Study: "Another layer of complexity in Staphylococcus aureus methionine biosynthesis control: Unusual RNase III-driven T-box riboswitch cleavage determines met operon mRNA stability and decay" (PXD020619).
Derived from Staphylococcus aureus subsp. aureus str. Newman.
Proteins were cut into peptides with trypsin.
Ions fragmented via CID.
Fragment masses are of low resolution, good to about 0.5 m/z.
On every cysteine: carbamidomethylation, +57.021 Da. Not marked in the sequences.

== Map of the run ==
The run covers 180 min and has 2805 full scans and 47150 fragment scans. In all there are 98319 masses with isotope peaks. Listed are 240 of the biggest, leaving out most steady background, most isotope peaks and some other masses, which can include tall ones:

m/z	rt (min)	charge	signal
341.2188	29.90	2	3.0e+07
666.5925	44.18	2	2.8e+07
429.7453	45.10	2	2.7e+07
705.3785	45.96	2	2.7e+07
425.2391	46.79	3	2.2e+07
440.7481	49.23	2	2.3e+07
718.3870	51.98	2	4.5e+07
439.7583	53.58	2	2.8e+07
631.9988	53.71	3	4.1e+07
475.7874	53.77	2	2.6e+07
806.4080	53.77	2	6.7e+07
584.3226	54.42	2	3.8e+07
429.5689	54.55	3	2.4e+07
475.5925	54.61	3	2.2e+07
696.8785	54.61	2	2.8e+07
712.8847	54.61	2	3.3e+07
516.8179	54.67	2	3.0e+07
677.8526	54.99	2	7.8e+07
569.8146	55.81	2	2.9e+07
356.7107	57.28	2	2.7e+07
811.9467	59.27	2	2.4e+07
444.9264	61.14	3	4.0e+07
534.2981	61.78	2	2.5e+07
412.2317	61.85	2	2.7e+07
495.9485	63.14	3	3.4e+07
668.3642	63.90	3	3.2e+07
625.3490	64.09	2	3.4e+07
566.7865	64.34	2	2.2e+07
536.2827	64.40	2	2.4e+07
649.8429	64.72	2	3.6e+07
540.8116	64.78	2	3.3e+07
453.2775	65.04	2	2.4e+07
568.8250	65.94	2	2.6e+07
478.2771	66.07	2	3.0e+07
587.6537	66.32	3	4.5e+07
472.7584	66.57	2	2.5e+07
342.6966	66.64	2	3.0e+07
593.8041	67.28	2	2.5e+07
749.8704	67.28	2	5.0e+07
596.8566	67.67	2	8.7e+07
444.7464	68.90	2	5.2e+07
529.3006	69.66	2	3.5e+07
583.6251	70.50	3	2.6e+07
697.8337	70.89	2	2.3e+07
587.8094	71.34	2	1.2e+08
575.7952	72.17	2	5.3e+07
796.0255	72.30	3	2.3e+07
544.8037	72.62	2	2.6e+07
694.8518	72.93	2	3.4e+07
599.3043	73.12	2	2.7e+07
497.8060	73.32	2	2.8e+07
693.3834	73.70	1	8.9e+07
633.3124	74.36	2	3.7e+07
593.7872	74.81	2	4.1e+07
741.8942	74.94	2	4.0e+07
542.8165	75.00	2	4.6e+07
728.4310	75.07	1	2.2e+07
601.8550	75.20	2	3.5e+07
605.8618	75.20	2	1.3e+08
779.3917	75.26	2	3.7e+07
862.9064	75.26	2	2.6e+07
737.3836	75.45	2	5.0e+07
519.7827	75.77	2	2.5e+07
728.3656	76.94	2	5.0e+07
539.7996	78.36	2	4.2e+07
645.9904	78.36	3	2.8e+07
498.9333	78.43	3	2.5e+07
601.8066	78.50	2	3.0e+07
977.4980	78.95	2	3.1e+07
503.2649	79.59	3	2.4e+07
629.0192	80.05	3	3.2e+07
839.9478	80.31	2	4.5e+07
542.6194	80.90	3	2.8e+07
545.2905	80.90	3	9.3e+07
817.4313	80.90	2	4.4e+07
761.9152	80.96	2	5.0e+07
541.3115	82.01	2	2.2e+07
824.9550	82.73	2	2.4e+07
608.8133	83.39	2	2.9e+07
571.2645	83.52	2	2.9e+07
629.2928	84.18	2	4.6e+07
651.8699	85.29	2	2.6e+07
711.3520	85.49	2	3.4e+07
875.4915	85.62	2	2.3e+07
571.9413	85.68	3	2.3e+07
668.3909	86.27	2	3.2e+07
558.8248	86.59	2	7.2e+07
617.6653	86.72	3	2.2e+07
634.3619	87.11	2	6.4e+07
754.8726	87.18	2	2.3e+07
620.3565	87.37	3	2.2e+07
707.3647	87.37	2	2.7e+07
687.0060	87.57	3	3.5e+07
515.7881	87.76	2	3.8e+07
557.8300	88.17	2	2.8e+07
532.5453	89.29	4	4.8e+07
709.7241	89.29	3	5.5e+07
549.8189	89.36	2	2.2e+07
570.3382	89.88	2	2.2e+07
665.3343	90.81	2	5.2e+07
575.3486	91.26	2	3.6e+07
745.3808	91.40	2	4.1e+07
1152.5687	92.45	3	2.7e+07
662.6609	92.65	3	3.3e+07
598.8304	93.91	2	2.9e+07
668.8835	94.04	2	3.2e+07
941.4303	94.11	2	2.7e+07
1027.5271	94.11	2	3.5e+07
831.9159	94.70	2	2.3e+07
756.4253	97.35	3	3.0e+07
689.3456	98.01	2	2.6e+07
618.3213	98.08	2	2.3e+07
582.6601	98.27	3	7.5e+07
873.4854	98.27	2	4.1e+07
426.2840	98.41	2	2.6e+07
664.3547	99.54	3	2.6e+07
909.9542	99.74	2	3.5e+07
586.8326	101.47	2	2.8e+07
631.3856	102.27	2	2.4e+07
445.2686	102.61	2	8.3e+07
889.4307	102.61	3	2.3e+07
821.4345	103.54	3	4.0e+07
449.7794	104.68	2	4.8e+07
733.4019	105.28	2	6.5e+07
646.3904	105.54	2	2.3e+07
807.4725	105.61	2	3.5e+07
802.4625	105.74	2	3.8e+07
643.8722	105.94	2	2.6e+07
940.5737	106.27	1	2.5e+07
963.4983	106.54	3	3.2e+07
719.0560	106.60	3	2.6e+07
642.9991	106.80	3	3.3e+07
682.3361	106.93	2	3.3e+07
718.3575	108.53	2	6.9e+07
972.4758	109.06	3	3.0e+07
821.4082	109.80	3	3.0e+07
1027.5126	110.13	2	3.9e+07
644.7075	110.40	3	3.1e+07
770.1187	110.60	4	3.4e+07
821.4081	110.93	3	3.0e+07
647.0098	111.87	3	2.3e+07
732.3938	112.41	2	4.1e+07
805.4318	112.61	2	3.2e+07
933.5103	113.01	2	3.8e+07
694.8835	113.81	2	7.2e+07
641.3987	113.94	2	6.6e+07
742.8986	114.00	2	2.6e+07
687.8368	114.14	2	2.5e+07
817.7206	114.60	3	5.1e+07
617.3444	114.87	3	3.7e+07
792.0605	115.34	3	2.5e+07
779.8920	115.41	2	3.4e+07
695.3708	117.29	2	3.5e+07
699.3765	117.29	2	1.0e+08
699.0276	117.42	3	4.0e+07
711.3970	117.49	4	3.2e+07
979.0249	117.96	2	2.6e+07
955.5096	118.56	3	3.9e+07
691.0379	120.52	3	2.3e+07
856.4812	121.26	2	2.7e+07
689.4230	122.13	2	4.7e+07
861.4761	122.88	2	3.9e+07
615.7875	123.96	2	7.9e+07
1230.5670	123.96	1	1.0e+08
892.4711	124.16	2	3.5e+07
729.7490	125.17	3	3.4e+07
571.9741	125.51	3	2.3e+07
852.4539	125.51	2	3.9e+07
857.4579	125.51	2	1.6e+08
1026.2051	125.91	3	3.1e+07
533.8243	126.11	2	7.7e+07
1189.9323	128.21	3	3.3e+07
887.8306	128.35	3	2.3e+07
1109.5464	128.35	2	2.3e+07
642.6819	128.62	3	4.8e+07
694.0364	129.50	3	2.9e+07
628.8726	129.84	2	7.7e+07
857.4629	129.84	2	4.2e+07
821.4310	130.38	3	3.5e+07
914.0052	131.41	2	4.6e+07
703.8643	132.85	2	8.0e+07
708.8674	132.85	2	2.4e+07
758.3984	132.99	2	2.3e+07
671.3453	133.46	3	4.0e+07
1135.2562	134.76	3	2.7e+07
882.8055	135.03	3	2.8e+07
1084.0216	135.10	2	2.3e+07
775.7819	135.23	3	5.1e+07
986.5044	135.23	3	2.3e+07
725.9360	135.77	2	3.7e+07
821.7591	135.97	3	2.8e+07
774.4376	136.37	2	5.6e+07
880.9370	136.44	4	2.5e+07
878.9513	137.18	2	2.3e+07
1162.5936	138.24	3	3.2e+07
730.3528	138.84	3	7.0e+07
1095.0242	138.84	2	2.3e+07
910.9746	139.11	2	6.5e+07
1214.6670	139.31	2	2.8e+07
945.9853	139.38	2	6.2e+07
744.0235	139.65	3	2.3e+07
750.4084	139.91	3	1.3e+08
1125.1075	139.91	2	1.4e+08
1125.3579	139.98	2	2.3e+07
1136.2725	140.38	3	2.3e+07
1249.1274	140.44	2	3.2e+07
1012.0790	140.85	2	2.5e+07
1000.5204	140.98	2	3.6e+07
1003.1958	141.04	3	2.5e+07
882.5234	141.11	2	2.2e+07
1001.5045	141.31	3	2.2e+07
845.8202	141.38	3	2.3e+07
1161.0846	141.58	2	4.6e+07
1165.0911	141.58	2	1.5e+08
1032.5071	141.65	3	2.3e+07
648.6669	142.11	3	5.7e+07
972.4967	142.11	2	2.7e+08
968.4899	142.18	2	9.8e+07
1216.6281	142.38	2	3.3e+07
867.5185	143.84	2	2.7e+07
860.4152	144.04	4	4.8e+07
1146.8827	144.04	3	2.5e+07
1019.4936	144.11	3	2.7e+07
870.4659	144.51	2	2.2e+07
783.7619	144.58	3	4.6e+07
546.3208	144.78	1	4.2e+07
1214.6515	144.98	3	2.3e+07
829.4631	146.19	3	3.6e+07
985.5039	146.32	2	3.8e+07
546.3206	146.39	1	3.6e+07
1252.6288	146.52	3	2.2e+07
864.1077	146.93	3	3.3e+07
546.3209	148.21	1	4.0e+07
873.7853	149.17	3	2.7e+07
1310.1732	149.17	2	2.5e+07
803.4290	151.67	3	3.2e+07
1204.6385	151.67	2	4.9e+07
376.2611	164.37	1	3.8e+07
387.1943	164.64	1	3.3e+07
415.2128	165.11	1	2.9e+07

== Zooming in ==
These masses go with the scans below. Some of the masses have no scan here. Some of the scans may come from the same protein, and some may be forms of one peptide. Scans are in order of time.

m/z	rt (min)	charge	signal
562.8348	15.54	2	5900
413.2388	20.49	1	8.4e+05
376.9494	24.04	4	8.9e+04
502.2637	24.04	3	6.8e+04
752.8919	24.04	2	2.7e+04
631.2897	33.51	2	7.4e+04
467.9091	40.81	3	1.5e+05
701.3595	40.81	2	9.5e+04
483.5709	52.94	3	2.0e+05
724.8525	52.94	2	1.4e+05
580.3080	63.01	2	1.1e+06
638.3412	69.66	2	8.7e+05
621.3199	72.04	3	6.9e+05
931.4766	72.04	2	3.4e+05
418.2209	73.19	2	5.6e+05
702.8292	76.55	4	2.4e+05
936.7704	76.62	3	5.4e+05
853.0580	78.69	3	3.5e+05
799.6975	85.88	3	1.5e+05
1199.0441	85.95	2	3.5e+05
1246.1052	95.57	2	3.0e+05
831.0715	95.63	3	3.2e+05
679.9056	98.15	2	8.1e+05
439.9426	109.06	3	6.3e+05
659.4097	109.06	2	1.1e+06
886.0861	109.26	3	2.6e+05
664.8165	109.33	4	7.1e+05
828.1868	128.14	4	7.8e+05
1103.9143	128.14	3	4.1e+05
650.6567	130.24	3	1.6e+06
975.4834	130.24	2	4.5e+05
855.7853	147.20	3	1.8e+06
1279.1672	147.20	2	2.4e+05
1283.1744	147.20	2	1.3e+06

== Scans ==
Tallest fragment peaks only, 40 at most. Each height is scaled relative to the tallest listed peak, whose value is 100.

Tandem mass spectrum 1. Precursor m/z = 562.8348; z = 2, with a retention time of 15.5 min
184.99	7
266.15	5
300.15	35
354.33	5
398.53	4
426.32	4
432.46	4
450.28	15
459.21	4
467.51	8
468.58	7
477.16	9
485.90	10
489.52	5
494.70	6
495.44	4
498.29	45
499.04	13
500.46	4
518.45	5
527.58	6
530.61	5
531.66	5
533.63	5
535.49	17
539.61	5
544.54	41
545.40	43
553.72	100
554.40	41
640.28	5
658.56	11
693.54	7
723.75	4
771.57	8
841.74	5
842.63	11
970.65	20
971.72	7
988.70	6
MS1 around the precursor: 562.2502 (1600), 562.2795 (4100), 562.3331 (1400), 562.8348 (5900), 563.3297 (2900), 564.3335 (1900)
Peak annotations: 354.33 = y3, 467.51 = y4, 693.54 = y6, 498.29 = y8(2+), 432.46 = b3, 658.56 = b5, 771.57 = b6, 842.63 = b7, 970.65 = b8, 485.90 = b8(2+), 841.74 = y7-H2O, 553.72 = precursor-H2O(2+), 971.72 = b8 13C
Best hit: EK(+8)R(+10)PEIAQK(+8) (confidence 0.99)
Protein: Oxidoreductase family protein (NWMN_0321, A0A0H3K658)

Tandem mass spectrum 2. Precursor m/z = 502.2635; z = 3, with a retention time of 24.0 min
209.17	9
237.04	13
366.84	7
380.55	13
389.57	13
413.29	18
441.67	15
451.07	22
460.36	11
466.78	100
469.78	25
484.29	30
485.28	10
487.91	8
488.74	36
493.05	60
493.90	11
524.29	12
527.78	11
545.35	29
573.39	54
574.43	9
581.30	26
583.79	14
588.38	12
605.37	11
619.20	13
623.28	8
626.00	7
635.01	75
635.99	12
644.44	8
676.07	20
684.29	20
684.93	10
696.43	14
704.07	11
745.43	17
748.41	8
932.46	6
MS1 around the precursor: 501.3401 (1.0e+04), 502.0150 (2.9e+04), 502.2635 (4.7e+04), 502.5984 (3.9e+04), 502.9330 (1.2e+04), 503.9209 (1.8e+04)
Peak annotations: 573.39 = y5, 745.43 = y7, 441.67 = y8(2+), 527.78 = y10(2+), 635.01 = y12(2+), 684.29 = y13(2+), 237.04 = b2, 623.28 = b6, 380.55 = b7(2+), 932.46 = b9, 466.78 = b9(2+), 583.79 = b11(2+), 619.20 = b12(2+), 413.29 = b12(3+), 626.00 = y12-H2O(2+), 605.37 = b6-H2O, 209.17 = a2, 451.07 = b4 or b13(3+), 574.43 = y5 13C
Best hit: HVVDATHGDPHALK(+8) (confidence 0.99)
Protein: Glutamyl endopeptidase (sspA, P0C1U8)

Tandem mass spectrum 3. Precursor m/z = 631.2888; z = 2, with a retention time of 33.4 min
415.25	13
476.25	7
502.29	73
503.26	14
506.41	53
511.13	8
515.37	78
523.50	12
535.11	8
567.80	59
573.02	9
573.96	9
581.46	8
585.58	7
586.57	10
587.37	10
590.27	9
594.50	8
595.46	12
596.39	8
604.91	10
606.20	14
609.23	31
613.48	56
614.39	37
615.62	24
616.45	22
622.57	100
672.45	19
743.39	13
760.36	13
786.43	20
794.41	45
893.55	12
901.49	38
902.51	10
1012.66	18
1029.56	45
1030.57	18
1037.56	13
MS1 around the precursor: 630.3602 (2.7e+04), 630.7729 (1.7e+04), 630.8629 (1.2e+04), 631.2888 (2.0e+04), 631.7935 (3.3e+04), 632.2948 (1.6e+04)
Peak annotations: 415.25 = y3, 502.29 = y4, 672.45 = y6, 786.43 = y7, 901.49 = y8, 1029.56 = y9, 515.37 = y9(2+), 476.25 = b4, 590.27 = b5, 760.36 = b7, 743.39 = b7-NH3, 622.57 = precursor-H2O(2+), 503.26 = y4 13C, 902.51 = y8 13C, 1030.57 = y9 13C
Best hit: TMQDNGISTER(+10) (confidence 0.99)
Protein: Oxidoreductase family protein (NWMN_0321, A0A0H3K658)

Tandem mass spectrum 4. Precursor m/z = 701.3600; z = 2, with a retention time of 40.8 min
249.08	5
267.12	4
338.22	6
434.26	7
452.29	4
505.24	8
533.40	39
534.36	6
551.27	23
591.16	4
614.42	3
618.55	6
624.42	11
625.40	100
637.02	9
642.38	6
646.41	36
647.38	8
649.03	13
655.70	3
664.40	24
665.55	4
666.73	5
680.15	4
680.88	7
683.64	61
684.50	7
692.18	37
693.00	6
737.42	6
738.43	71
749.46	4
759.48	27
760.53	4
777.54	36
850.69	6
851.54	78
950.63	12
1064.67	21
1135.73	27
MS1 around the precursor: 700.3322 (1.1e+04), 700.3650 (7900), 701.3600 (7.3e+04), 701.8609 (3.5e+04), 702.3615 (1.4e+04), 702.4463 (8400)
Peak annotations: 625.40 = y5, 738.43 = y6, 851.54 = y7, 950.63 = y8, 1064.67 = y9, 1135.73 = y10, 637.02 = y11(2+), 267.12 = b2, 338.22 = b3, 452.29 = b4, 551.27 = b5, 664.40 = b6, 777.54 = b7, 249.08 = b2-H2O, 434.26 = b4-H2O, 646.41 = b6-H2O, 759.48 = b7-H2O, 749.46 = a7, 692.18 = precursor-H2O(2+), 665.55 = b6 13C
Best hit: EHANVILPNNDR(+10) (confidence 0.99)
Protein: Glutamyl endopeptidase (sspA, P0C1U8)

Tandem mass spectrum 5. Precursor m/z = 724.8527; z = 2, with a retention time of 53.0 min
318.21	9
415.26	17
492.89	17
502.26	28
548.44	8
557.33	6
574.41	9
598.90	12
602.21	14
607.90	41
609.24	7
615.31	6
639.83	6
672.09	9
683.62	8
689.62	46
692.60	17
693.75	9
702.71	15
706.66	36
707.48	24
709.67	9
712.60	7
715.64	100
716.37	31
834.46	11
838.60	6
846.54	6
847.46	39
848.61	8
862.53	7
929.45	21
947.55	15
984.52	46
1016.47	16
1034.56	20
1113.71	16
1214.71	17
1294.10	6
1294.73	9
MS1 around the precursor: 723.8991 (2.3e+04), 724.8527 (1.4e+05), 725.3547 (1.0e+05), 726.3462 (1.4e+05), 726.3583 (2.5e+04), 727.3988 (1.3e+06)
Peak annotations: 415.26 = y3, 502.26 = y4, 615.31 = y5, 847.46 = y7, 984.52 = y8, 492.89 = y8(2+), 1113.71 = y9, 1214.71 = y10, 607.90 = y10(2+), 689.62 = y11(2+), 602.21 = b5, 834.46 = b7, 947.55 = b8, 1034.56 = b9, 1294.73 = b11, 548.44 = y9-H2O(2+), 598.90 = y10-H2O(2+), 929.45 = b8-H2O, 1016.47 = b9-H2O, 574.41 = a5, 318.21 = y2 or b3-H2O, 715.64 = precursor-H2O(2+), 848.61 = y7 13C
Best hit: AYTEHMTISPYK(+8) (confidence 0.99)
Protein: Allophanate hydrolase subunit 2 (NWMN_0686, A0A0H3KF20)

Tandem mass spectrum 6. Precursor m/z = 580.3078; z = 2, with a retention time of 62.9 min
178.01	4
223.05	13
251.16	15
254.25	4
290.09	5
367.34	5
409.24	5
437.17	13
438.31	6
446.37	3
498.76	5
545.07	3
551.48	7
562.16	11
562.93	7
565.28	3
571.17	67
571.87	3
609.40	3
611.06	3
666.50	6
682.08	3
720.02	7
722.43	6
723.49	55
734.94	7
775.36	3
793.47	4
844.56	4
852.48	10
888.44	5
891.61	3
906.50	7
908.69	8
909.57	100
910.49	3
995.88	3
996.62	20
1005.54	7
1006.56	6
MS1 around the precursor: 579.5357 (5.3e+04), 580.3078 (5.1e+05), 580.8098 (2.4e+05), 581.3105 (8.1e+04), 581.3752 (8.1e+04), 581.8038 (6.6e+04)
Peak annotations: 254.25 = y2, 367.34 = y3, 551.48 = y5, 666.50 = y6, 723.49 = y7, 852.48 = y8, 909.57 = y9, 996.62 = y10, 251.16 = b2, 437.17 = b4, 609.40 = b6, 722.43 = b7, 793.47 = b8, 906.50 = b9, 1005.54 = b10, 891.61 = y9-H2O, 290.09 = b3-H2O, 775.36 = b8-H2O, 888.44 = b9-H2O, 223.05 = a2, 409.24 = a4, 571.17 = precursor-H2O(2+), 910.49 = y9 13C, 1006.56 = b10 13C
Best hit: YSGEGDLAIVK(+8) (confidence 0.99)
Protein: Glutamyl endopeptidase (sspA, P0C1U8)

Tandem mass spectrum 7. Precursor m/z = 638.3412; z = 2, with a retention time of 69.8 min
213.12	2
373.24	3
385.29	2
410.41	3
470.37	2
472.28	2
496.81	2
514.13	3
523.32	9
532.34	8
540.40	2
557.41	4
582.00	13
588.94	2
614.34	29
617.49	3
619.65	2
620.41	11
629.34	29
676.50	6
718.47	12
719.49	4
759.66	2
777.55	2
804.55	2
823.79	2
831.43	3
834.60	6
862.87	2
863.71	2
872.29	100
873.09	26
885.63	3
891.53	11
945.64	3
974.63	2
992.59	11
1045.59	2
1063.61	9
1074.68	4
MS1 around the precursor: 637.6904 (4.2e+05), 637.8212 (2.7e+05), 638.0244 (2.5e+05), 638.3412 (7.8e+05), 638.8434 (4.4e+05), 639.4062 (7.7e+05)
Peak annotations: 373.24 = y3, 472.28 = y4, 676.50 = y6, 777.55 = y7, 834.60 = y8, 891.53 = y9, 992.59 = y10, 1063.61 = y11, 532.34 = y11(2+), 213.12 = b2, 804.55 = b9, 974.63 = y10-H2O, 1045.59 = y11-H2O, 523.32 = y11-H2O(2+), 885.63 = b10-H2O, 629.34 = precursor-H2O(2+)
Best hit: VLATGGTGFVGMR(+10) (confidence 0.99)
Protein: Oxidoreductase family protein (NWMN_0321, A0A0H3K658)

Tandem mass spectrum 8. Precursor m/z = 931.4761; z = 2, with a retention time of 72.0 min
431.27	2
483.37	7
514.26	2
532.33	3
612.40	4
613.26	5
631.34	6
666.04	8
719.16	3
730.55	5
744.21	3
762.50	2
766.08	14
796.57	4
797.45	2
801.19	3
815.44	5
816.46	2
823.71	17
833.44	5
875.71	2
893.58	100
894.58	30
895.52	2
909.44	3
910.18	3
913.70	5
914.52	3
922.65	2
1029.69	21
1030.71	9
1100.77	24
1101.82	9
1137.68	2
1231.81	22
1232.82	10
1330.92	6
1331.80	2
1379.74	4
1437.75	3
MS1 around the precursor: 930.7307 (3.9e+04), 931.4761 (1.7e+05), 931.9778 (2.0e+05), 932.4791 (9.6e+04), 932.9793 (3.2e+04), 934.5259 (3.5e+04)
Peak annotations: 483.37 = y4, 612.40 = y5, 796.57 = y7, 893.58 = y8, 1029.69 = y9, 1100.77 = y10, 1231.81 = y11, 1330.92 = y12, 666.04 = y12(2+), 730.55 = y13(2+), 766.08 = y14(2+), 823.71 = y15(2+), 532.33 = b5, 631.34 = b6, 762.50 = b7, 833.44 = b8, 1137.68 = b11, 1379.74 = b13, 875.71 = y8-H2O, 514.26 = b5-H2O, 613.26 = b6-H2O, 815.44 = b8-H2O, 922.65 = precursor-H2O(2+), 797.45 = y7 13C, 816.46 = b8-H2O 13C, 894.58 = y8 13C, 1030.71 = y9 13C, 1101.82 = y10 13C, 1232.82 = y11 13C, 1331.80 = y12 13C
Best hit: TDDAEVMAK(+8)PAIEGIQR(+10) (confidence 0.99)
Protein: Oxidoreductase family protein (NWMN_0321, A0A0H3K658)

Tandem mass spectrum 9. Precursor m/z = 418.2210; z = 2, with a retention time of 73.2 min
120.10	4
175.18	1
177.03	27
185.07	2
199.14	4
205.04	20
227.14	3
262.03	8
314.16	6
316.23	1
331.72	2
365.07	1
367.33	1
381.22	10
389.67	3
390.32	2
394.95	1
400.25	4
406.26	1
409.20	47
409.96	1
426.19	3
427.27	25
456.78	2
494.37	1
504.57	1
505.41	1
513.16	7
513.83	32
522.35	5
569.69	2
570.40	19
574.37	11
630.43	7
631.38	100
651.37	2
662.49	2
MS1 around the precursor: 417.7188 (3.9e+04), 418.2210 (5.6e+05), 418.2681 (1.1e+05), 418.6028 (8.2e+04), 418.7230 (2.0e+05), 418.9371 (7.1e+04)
Peak annotations: 185.07 = y1, 314.16 = y2, 427.27 = y3, 574.37 = y4, 631.38 = y5, 389.67 = y6(2+), 205.04 = b2, 262.03 = b3, 522.35 = b5, 651.37 = b6, 177.03 = a2, 120.10 = imm(F)
Best hit: GFGFIER(+10) (confidence 0.99)
Protein: Cold shock protein CspA (cspC, A0A0H3K7M2)

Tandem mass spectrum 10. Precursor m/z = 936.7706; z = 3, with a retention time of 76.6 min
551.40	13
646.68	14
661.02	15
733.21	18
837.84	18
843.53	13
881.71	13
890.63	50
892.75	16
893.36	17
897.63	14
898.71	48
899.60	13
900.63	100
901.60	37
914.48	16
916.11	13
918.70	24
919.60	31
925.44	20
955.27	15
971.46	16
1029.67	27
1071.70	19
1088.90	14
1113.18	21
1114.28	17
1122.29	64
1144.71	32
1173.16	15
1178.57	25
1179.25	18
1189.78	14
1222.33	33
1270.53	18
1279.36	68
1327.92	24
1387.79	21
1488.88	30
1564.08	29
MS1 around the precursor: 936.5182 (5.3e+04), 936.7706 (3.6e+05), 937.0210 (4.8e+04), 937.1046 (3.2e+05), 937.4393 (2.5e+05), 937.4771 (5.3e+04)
Peak annotations: 900.63 = y8, 1029.67 = y9, 1144.71 = y10, 1387.79 = y12, 1488.88 = y13, 837.84 = y14(2+), 1071.70 = y18(2+), 1122.29 = y19(2+), 1178.57 = y20(2+), 1222.33 = y21(2+), 1279.36 = y22(2+), 898.71 = y23(3+), 661.02 = b11(2+), 890.63 = b15(2+), 955.27 = b16(2+), 1088.90 = b19(2+), 1327.92 = b23(2+), 897.63 = y15-H2O(2+), 1113.18 = y19-H2O(2+), 881.71 = b15-H2O(2+), 901.60 = y8 13C
Best hit: DK(+8)NSITNESHWTNEDEPGLSVYEK(+8) (confidence 0.99)
Protein: Oxidoreductase family protein (NWMN_0321, A0A0H3K658)

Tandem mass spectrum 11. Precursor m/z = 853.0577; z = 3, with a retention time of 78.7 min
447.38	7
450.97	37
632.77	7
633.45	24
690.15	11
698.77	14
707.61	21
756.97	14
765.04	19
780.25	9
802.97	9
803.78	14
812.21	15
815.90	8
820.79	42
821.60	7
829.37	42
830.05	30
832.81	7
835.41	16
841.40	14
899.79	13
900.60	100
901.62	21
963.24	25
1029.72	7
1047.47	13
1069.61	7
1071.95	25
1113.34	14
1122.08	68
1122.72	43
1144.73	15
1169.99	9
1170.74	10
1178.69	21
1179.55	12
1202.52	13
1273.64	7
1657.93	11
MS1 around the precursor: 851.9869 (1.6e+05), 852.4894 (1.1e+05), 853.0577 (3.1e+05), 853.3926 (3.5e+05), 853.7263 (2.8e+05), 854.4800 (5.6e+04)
Against scan 10, this peptide measures about 251.14 Da lighter. Shared peaks include scan 10's y8, y9, y10, y18(2+), y19(2+) and y20(2+). Shifted by that mass, divided by the ion's charge: scan 10's b15(2+) to 765.04 (b13(2+) here), b16(2+) to 829.37 (b14(2+) here), b19(2+) to 963.24 (b17(2+) here), b23(2+) to 1202.52 (b21(2+) here).
Peak annotations: 447.38 = y3, 633.45 = y5, 803.78 = y7, 900.60 = y8, 450.97 = y8(2+), 1029.72 = y9, 1144.73 = y10, 1273.64 = y11, 1071.95 = y18(2+), 1122.08 = y19(2+), 1178.69 = y20(2+), 1069.61 = b9, 1170.74 = b10, 707.61 = b12(2+), 765.04 = b13(2+), 1657.93 = b14, 829.37 = b14(2+), 963.24 = b17(2+), 1202.52 = b21(2+), 1113.34 = y19-H2O(2+), 820.79 = b14-H2O(2+), 901.62 = y8 13C
Best hit: NSITNESHWTNEDEPGLSVYEK(+8) (confidence 0.99)
Protein: Oxidoreductase family protein (NWMN_0321, A0A0H3K658)

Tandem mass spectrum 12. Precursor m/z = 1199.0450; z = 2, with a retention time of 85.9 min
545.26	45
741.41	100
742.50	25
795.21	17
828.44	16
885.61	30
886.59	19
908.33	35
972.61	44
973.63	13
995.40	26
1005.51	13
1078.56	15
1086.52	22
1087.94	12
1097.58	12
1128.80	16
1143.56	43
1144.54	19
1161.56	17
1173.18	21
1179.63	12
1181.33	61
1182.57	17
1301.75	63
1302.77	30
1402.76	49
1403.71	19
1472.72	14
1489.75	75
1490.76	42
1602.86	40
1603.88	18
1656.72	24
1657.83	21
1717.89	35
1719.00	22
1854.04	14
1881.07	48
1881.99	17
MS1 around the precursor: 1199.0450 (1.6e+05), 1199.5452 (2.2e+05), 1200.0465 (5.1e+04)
Peak annotations: 545.26 = y4, 741.41 = y6, 828.44 = y7, 885.61 = y8, 972.61 = y9, 1086.52 = y10, 1143.56 = y11, 1301.75 = y13, 1402.76 = y14, 1489.75 = y15, 1602.86 = y16, 1717.89 = y17, 1881.07 = y18, 795.21 = b7, 908.33 = b8, 995.40 = b9, 1656.72 = b17, 1472.72 = y15-NH3, 1161.56 = y22-H2O(2+), 1078.56 = b10-H2O, 1179.63 = b11-H2O, 742.50 = y6 13C, 886.59 = y8 13C, 973.63 = y9 13C, 1144.54 = y11 13C, 1302.77 = y13 13C, 1403.71 = y14 13C, 1490.76 = y15 13C, 1603.88 = y16 13C, 1657.83 = b17 13C, 1719.00 = y17 13C, 1881.99 = y18 13C
Best hit: GEAMQYDLSTTGGNSGSPVFNEK(+8) (confidence 0.99)
Protein: Glutamyl endopeptidase (sspA, P0C1U8)

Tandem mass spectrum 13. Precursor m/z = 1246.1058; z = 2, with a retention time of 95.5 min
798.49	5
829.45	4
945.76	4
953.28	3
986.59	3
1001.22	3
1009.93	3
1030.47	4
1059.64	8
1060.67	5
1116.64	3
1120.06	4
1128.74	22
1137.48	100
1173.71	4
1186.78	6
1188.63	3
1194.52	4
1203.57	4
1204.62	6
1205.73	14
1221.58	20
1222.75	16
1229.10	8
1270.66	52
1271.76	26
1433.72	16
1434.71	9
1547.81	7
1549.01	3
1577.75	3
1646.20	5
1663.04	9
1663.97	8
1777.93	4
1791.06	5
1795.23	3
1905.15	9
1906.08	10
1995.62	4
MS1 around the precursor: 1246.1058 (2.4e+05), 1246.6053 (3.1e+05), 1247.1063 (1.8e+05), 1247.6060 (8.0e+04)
Peak annotations: 798.49 = y7, 945.76 = y8, 1059.64 = y10, 1173.71 = y11, 1270.66 = y12, 1433.72 = y13, 1547.81 = y14, 1663.04 = y15, 1791.06 = y16, 1905.15 = y17, 953.28 = y17(2+), 1137.48 = y21(2+), 829.45 = b8, 1221.58 = b11, 1203.57 = b11-H2O, 1204.62 = b11-NH3, 1777.93 = b17-NH3, 1030.47 = a10, 1060.67 = y10 13C, 1222.75 = b11 13C, 1271.76 = y12 13C, 1434.71 = y13 13C, 1663.97 = y15 13C, 1906.08 = y17 13C
Best hit: AFPSAINQDNYPNGGFTAEQITK(+8) (confidence 0.99)
Protein: Glutamyl endopeptidase (sspA, P0C1U8)

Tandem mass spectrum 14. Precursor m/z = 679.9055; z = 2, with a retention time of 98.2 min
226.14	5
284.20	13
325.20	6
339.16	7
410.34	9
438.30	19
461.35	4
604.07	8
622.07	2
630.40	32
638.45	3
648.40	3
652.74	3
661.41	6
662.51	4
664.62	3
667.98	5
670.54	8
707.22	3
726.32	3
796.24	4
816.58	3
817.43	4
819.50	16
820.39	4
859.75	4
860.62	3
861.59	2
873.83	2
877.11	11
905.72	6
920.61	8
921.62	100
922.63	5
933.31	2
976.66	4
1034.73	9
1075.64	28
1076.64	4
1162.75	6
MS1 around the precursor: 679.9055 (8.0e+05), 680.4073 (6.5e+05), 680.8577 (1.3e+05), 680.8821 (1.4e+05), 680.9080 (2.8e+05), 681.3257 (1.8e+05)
Peak annotations: 284.20 = y2, 921.62 = y8, 461.35 = y8(2+), 1034.73 = y9, 1162.75 = y10, 325.20 = b3, 438.30 = b4, 648.40 = b6, 861.59 = b8, 1075.64 = b10, 410.34 = a4, 630.40 = y11(2+) or b6-H2O, 922.63 = y8 13C, 1076.64 = b10 13C
Best hit: VPQIPLNVVDVR(+10) (confidence 0.99)
Protein: Oxidoreductase family protein (NWMN_0321, A0A0H3K658)

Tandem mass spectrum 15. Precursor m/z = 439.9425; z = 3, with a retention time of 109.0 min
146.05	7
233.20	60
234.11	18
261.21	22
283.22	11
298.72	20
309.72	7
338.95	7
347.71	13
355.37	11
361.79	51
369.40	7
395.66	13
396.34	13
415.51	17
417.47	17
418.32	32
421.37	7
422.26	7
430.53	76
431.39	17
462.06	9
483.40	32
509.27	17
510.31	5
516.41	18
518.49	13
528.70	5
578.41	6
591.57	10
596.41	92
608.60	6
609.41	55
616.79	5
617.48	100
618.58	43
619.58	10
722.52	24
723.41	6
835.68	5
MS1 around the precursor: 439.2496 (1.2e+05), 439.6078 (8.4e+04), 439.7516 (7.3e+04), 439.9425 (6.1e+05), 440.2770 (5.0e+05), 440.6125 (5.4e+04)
Peak annotations: 283.22 = y3, 396.34 = y4, 483.40 = y5, 596.41 = y6, 298.72 = y6(2+), 355.37 = y7(2+), 591.57 = y11(2+), 609.41 = b5, 722.52 = b6, 361.79 = b6(2+), 835.68 = b7, 418.32 = b7(2+), 462.06 = b8(2+), 518.49 = b9(2+), 578.41 = y6-H2O, 233.20 = b2-NH3, 723.41 = b6 13C
Best hit: K(+8)LPDFILSLGAK(+8) (confidence 0.99)
Protein: Oxidoreductase family protein (NWMN_0321, A0A0H3K658)

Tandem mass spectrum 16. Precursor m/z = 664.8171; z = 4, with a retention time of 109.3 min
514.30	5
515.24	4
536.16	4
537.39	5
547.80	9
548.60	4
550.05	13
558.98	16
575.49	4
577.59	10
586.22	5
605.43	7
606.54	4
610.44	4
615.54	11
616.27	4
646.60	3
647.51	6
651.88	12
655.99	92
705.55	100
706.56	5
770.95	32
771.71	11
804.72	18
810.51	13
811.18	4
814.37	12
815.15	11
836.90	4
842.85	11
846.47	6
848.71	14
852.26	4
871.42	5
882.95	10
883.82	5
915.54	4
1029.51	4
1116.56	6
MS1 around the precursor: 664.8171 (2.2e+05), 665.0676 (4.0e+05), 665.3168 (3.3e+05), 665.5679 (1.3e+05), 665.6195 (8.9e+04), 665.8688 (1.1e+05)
Peak annotations: 547.80 = y9(2+), 605.43 = y10(2+), 655.99 = y11(2+), 705.55 = y12(2+), 770.95 = y13(2+), 814.37 = y14(2+), 871.42 = y15(2+), 810.51 = y20(3+), 848.71 = y21(3+), 915.54 = b7, 1029.51 = b8, 1116.56 = b9, 558.98 = b9(2+)
Best hit: LNYHEEENSMVTDFEDLK(+8)ELGK(+8) (confidence 0.90)
Protein: Staphylococcal protein (ACR79_14080, X5E2E6)

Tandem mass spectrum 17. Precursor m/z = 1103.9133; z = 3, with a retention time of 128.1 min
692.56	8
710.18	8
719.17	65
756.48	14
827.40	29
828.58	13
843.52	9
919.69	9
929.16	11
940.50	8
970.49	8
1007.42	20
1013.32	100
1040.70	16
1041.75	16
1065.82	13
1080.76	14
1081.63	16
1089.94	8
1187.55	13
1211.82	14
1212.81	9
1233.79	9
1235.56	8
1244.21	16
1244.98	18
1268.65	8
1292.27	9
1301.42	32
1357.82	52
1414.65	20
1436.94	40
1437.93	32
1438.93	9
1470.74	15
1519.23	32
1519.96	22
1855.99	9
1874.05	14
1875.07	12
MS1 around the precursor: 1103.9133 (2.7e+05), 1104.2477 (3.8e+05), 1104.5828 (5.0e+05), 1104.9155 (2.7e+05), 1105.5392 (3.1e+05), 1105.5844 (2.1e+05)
Peak annotations: 756.48 = y6, 940.50 = y8, 1041.75 = y9, 1211.82 = y11, 1436.94 = y13, 719.17 = y13(2+), 1187.55 = y21(2+), 1244.21 = y22(2+), 1470.74 = y26(2+), 1519.23 = y27(2+), 1013.32 = y27(3+), 1065.82 = y29(3+), 1874.05 = b17, 1080.76 = y10-H2O, 1081.63 = y10-NH3, 692.56 = b7-H2O, 919.69 = b9-H2O, 1855.99 = b17-H2O, 1212.81 = y11 13C, 1437.93 = y13 13C, 1875.07 = b17 13C
Best hit: DGTPIILLNDHYTLGSYPQIGTIASYHLTK(+8) (confidence 0.90)
Protein: Allophanate hydrolase subunit 2 (NWMN_0686, A0A0H3KF20)

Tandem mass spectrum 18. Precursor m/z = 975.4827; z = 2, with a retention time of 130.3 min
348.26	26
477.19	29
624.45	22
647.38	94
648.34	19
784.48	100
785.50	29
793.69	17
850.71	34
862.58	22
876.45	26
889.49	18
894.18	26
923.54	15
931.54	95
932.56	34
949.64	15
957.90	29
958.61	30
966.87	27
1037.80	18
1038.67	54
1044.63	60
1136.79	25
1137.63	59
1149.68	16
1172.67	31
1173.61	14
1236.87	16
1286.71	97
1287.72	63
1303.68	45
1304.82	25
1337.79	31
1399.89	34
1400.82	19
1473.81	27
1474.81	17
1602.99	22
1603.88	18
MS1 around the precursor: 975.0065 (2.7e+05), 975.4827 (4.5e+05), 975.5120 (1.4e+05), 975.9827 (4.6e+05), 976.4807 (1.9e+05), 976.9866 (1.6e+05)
Peak annotations: 348.26 = y2, 477.19 = y3, 647.38 = y5, 784.48 = y6, 931.54 = y7, 1044.63 = y8, 1172.67 = y9, 1286.71 = y10, 1399.89 = y11, 793.69 = y12(2+), 850.71 = y13(2+), 894.18 = y14(2+), 1303.68 = b10, 1473.81 = b12, 889.49 = b7-NH3, 1149.68 = b9-NH3, 966.87 = precursor-H2O(2+), 648.34 = y5 13C, 785.50 = y6 13C, 932.56 = y7 13C, 1173.61 = y9 13C, 1287.72 = y10 13C, 1304.82 = b10 13C, 1400.82 = y11 13C, 1474.81 = b12 13C
Best hit: YSNWLNQLFHGIEYR(+10) (confidence 0.99)
Protein: Allophanate hydrolase subunit 2 (NWMN_0686, A0A0H3KF20)

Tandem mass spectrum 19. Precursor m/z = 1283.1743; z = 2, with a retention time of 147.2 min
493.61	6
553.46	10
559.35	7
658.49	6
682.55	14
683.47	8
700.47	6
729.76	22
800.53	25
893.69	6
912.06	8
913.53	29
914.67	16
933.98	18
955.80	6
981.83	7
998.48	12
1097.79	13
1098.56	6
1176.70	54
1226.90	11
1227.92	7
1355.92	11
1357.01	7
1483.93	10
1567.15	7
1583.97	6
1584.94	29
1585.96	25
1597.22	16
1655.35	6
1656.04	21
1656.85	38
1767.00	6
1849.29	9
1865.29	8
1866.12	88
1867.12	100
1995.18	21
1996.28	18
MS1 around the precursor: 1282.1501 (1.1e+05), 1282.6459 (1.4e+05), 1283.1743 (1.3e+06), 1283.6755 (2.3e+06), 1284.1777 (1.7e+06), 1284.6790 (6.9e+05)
Peak annotations: 559.35 = y5, 658.49 = y6, 800.53 = y8, 913.53 = y9, 1097.79 = y11, 1226.90 = y12, 1355.92 = y13, 1483.93 = y14, 1584.94 = y15, 1656.04 = y16, 1866.12 = y18, 933.98 = y18(2+), 1995.18 = y19, 998.48 = y19(2+), 700.47 = b6, 981.83 = b9, 1567.15 = y15-H2O, 553.46 = b5-H2O, 682.55 = b6-H2O, 893.69 = b8-NH3, 914.67 = y9 13C, 1227.92 = y12 13C, 1357.01 = y13 13C, 1585.96 = y15 13C, 1867.12 = y18 13C, 1996.28 = y19 13C
Best hit: TLLGWEPIATQEEAILAAVDSMAK(+8) (confidence 0.99)
Protein: Oxidoreductase family protein (NWMN_0321, A0A0H3K658)

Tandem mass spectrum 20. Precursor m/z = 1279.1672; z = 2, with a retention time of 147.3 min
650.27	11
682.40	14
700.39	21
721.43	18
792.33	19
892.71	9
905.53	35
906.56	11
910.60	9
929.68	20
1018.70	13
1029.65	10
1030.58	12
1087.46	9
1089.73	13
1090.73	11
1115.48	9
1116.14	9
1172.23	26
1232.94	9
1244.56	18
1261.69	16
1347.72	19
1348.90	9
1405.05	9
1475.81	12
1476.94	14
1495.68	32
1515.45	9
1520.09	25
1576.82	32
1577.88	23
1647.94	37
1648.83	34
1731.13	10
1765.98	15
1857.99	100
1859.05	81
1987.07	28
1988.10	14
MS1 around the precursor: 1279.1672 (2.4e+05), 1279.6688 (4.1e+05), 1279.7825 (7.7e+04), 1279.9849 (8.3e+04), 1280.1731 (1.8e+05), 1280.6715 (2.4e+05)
Compared with scan 19, this peptide measures about 8.01 Da lighter. Recurring here: scan 19's b6. Moved by the same mass: that scan's y6 to 650.27, y8 to 792.33, y9 to 905.53, y11 to 1089.73, y13 to 1347.72.
Peak annotations: 650.27 = y6, 721.43 = y7, 792.33 = y8, 905.53 = y9, 1018.70 = y10, 1089.73 = y11, 1347.72 = y13, 1475.81 = y14, 1576.82 = y15, 1647.94 = y16, 1857.99 = y18, 929.68 = y18(2+), 1987.07 = y19, 1115.48 = y21(2+), 1172.23 = y22(2+), 700.39 = b6, 910.60 = b8, 1765.98 = b16, 682.40 = b6-H2O, 906.56 = y9 13C, 1090.73 = y11 13C, 1348.90 = y13 13C, 1577.88 = y15 13C, 1648.83 = y16 13C, 1859.05 = y18 13C, 1988.10 = y19 13C
Best hit: TLLGWEPIATQEEAILAAVDSMAK (confidence 0.99)
Protein: Oxidoreductase family protein (NWMN_0321, A0A0H3K658)

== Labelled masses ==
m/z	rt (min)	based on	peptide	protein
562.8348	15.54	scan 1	EK(+8)R(+10)PEIAQK(+8)	Oxidoreductase family protein (A0A0H3K658)
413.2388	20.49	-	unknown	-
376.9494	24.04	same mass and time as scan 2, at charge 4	HVVDATHGDPHALK(+8)	sspA
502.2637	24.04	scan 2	HVVDATHGDPHALK(+8)	sspA
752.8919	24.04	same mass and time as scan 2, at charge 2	HVVDATHGDPHALK(+8)	sspA
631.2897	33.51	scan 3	TMQDNGISTER(+10)	Oxidoreductase family protein (A0A0H3K658)
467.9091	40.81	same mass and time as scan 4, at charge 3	EHANVILPNNDR(+10)	sspA
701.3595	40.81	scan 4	EHANVILPNNDR(+10)	sspA
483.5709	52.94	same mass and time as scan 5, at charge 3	AYTEHMTISPYK(+8)	Allophanate hydrolase subunit 2 (A0A0H3KF20)
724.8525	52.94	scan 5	AYTEHMTISPYK(+8)	Allophanate hydrolase subunit 2 (A0A0H3KF20)
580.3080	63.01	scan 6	YSGEGDLAIVK(+8)	sspA
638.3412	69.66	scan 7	VLATGGTGFVGMR(+10)	Oxidoreductase family protein (A0A0H3K658)
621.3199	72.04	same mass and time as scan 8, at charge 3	TDDAEVMAK(+8)PAIEGIQR(+10)	Oxidoreductase family protein (A0A0H3K658)
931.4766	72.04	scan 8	TDDAEVMAK(+8)PAIEGIQR(+10)	Oxidoreductase family protein (A0A0H3K658)
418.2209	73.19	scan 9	GFGFIER(+10)	cspC
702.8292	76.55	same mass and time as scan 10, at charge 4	DK(+8)NSITNESHWTNEDEPGLSVYEK(+8)	Oxidoreductase family protein (A0A0H3K658)
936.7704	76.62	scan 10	DK(+8)NSITNESHWTNEDEPGLSVYEK(+8)	Oxidoreductase family protein (A0A0H3K658)
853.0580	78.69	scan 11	NSITNESHWTNEDEPGLSVYEK(+8)	Oxidoreductase family protein (A0A0H3K658)
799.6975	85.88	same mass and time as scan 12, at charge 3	GEAMQYDLSTTGGNSGSPVFNEK(+8)	sspA
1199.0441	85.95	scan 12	GEAMQYDLSTTGGNSGSPVFNEK(+8)	sspA
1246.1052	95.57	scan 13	AFPSAINQDNYPNGGFTAEQITK(+8)	sspA
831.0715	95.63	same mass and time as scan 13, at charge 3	AFPSAINQDNYPNGGFTAEQITK(+8)	sspA
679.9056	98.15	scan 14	VPQIPLNVVDVR(+10)	Oxidoreductase family protein (A0A0H3K658)
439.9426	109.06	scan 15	K(+8)LPDFILSLGAK(+8)	Oxidoreductase family protein (A0A0H3K658)
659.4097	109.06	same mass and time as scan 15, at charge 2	K(+8)LPDFILSLGAK(+8)	Oxidoreductase family protein (A0A0H3K658)
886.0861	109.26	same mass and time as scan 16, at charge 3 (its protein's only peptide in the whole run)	LNYHEEENSMVTDFEDLK(+8)ELGK(+8)	Staphylococcal protein (X5E2E6) (rests on one peptide)
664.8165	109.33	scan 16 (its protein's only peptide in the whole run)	LNYHEEENSMVTDFEDLK(+8)ELGK(+8)	Staphylococcal protein (X5E2E6) (rests on one peptide)
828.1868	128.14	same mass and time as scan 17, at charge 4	DGTPIILLNDHYTLGSYPQIGTIASYHLTK(+8)	Allophanate hydrolase subunit 2 (A0A0H3KF20)
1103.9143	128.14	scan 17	DGTPIILLNDHYTLGSYPQIGTIASYHLTK(+8)	Allophanate hydrolase subunit 2 (A0A0H3KF20)
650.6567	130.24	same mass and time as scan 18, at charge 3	YSNWLNQLFHGIEYR(+10)	Allophanate hydrolase subunit 2 (A0A0H3KF20)
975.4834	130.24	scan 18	YSNWLNQLFHGIEYR(+10)	Allophanate hydrolase subunit 2 (A0A0H3KF20)
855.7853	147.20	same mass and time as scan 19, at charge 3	TLLGWEPIATQEEAILAAVDSMAK(+8)	Oxidoreductase family protein (A0A0H3K658)
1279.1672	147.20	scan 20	TLLGWEPIATQEEAILAAVDSMAK	Oxidoreductase family protein (A0A0H3K658)
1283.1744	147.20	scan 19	TLLGWEPIATQEEAILAAVDSMAK(+8)	Oxidoreductase family protein (A0A0H3K658)

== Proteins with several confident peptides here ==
- Scans 1, 3, 7, 8, 10, 11, 14, 15, 19 and 20: 9 peptides of Oxidoreductase family protein (NWMN_0321, A0A0H3K658). These scans cover residues 5-17, 45-55, 91-107, 135-158, 215-226, 265-273, 278-289 and 314-337 of its 341 residues.
- Scans 2, 4, 6, 12 and 13: 5 peptides of Glutamyl endopeptidase (sspA, P0C1U8). These scans cover residues 65-76, 119-166 and 223-245 of its 336 residues.
- Scans 5, 17 and 18: 3 peptides of Allophanate hydrolase subunit 2 (NWMN_0686, A0A0H3KF20). These scans cover residues 80-91, 257-286 and 313-327 of its 334 residues.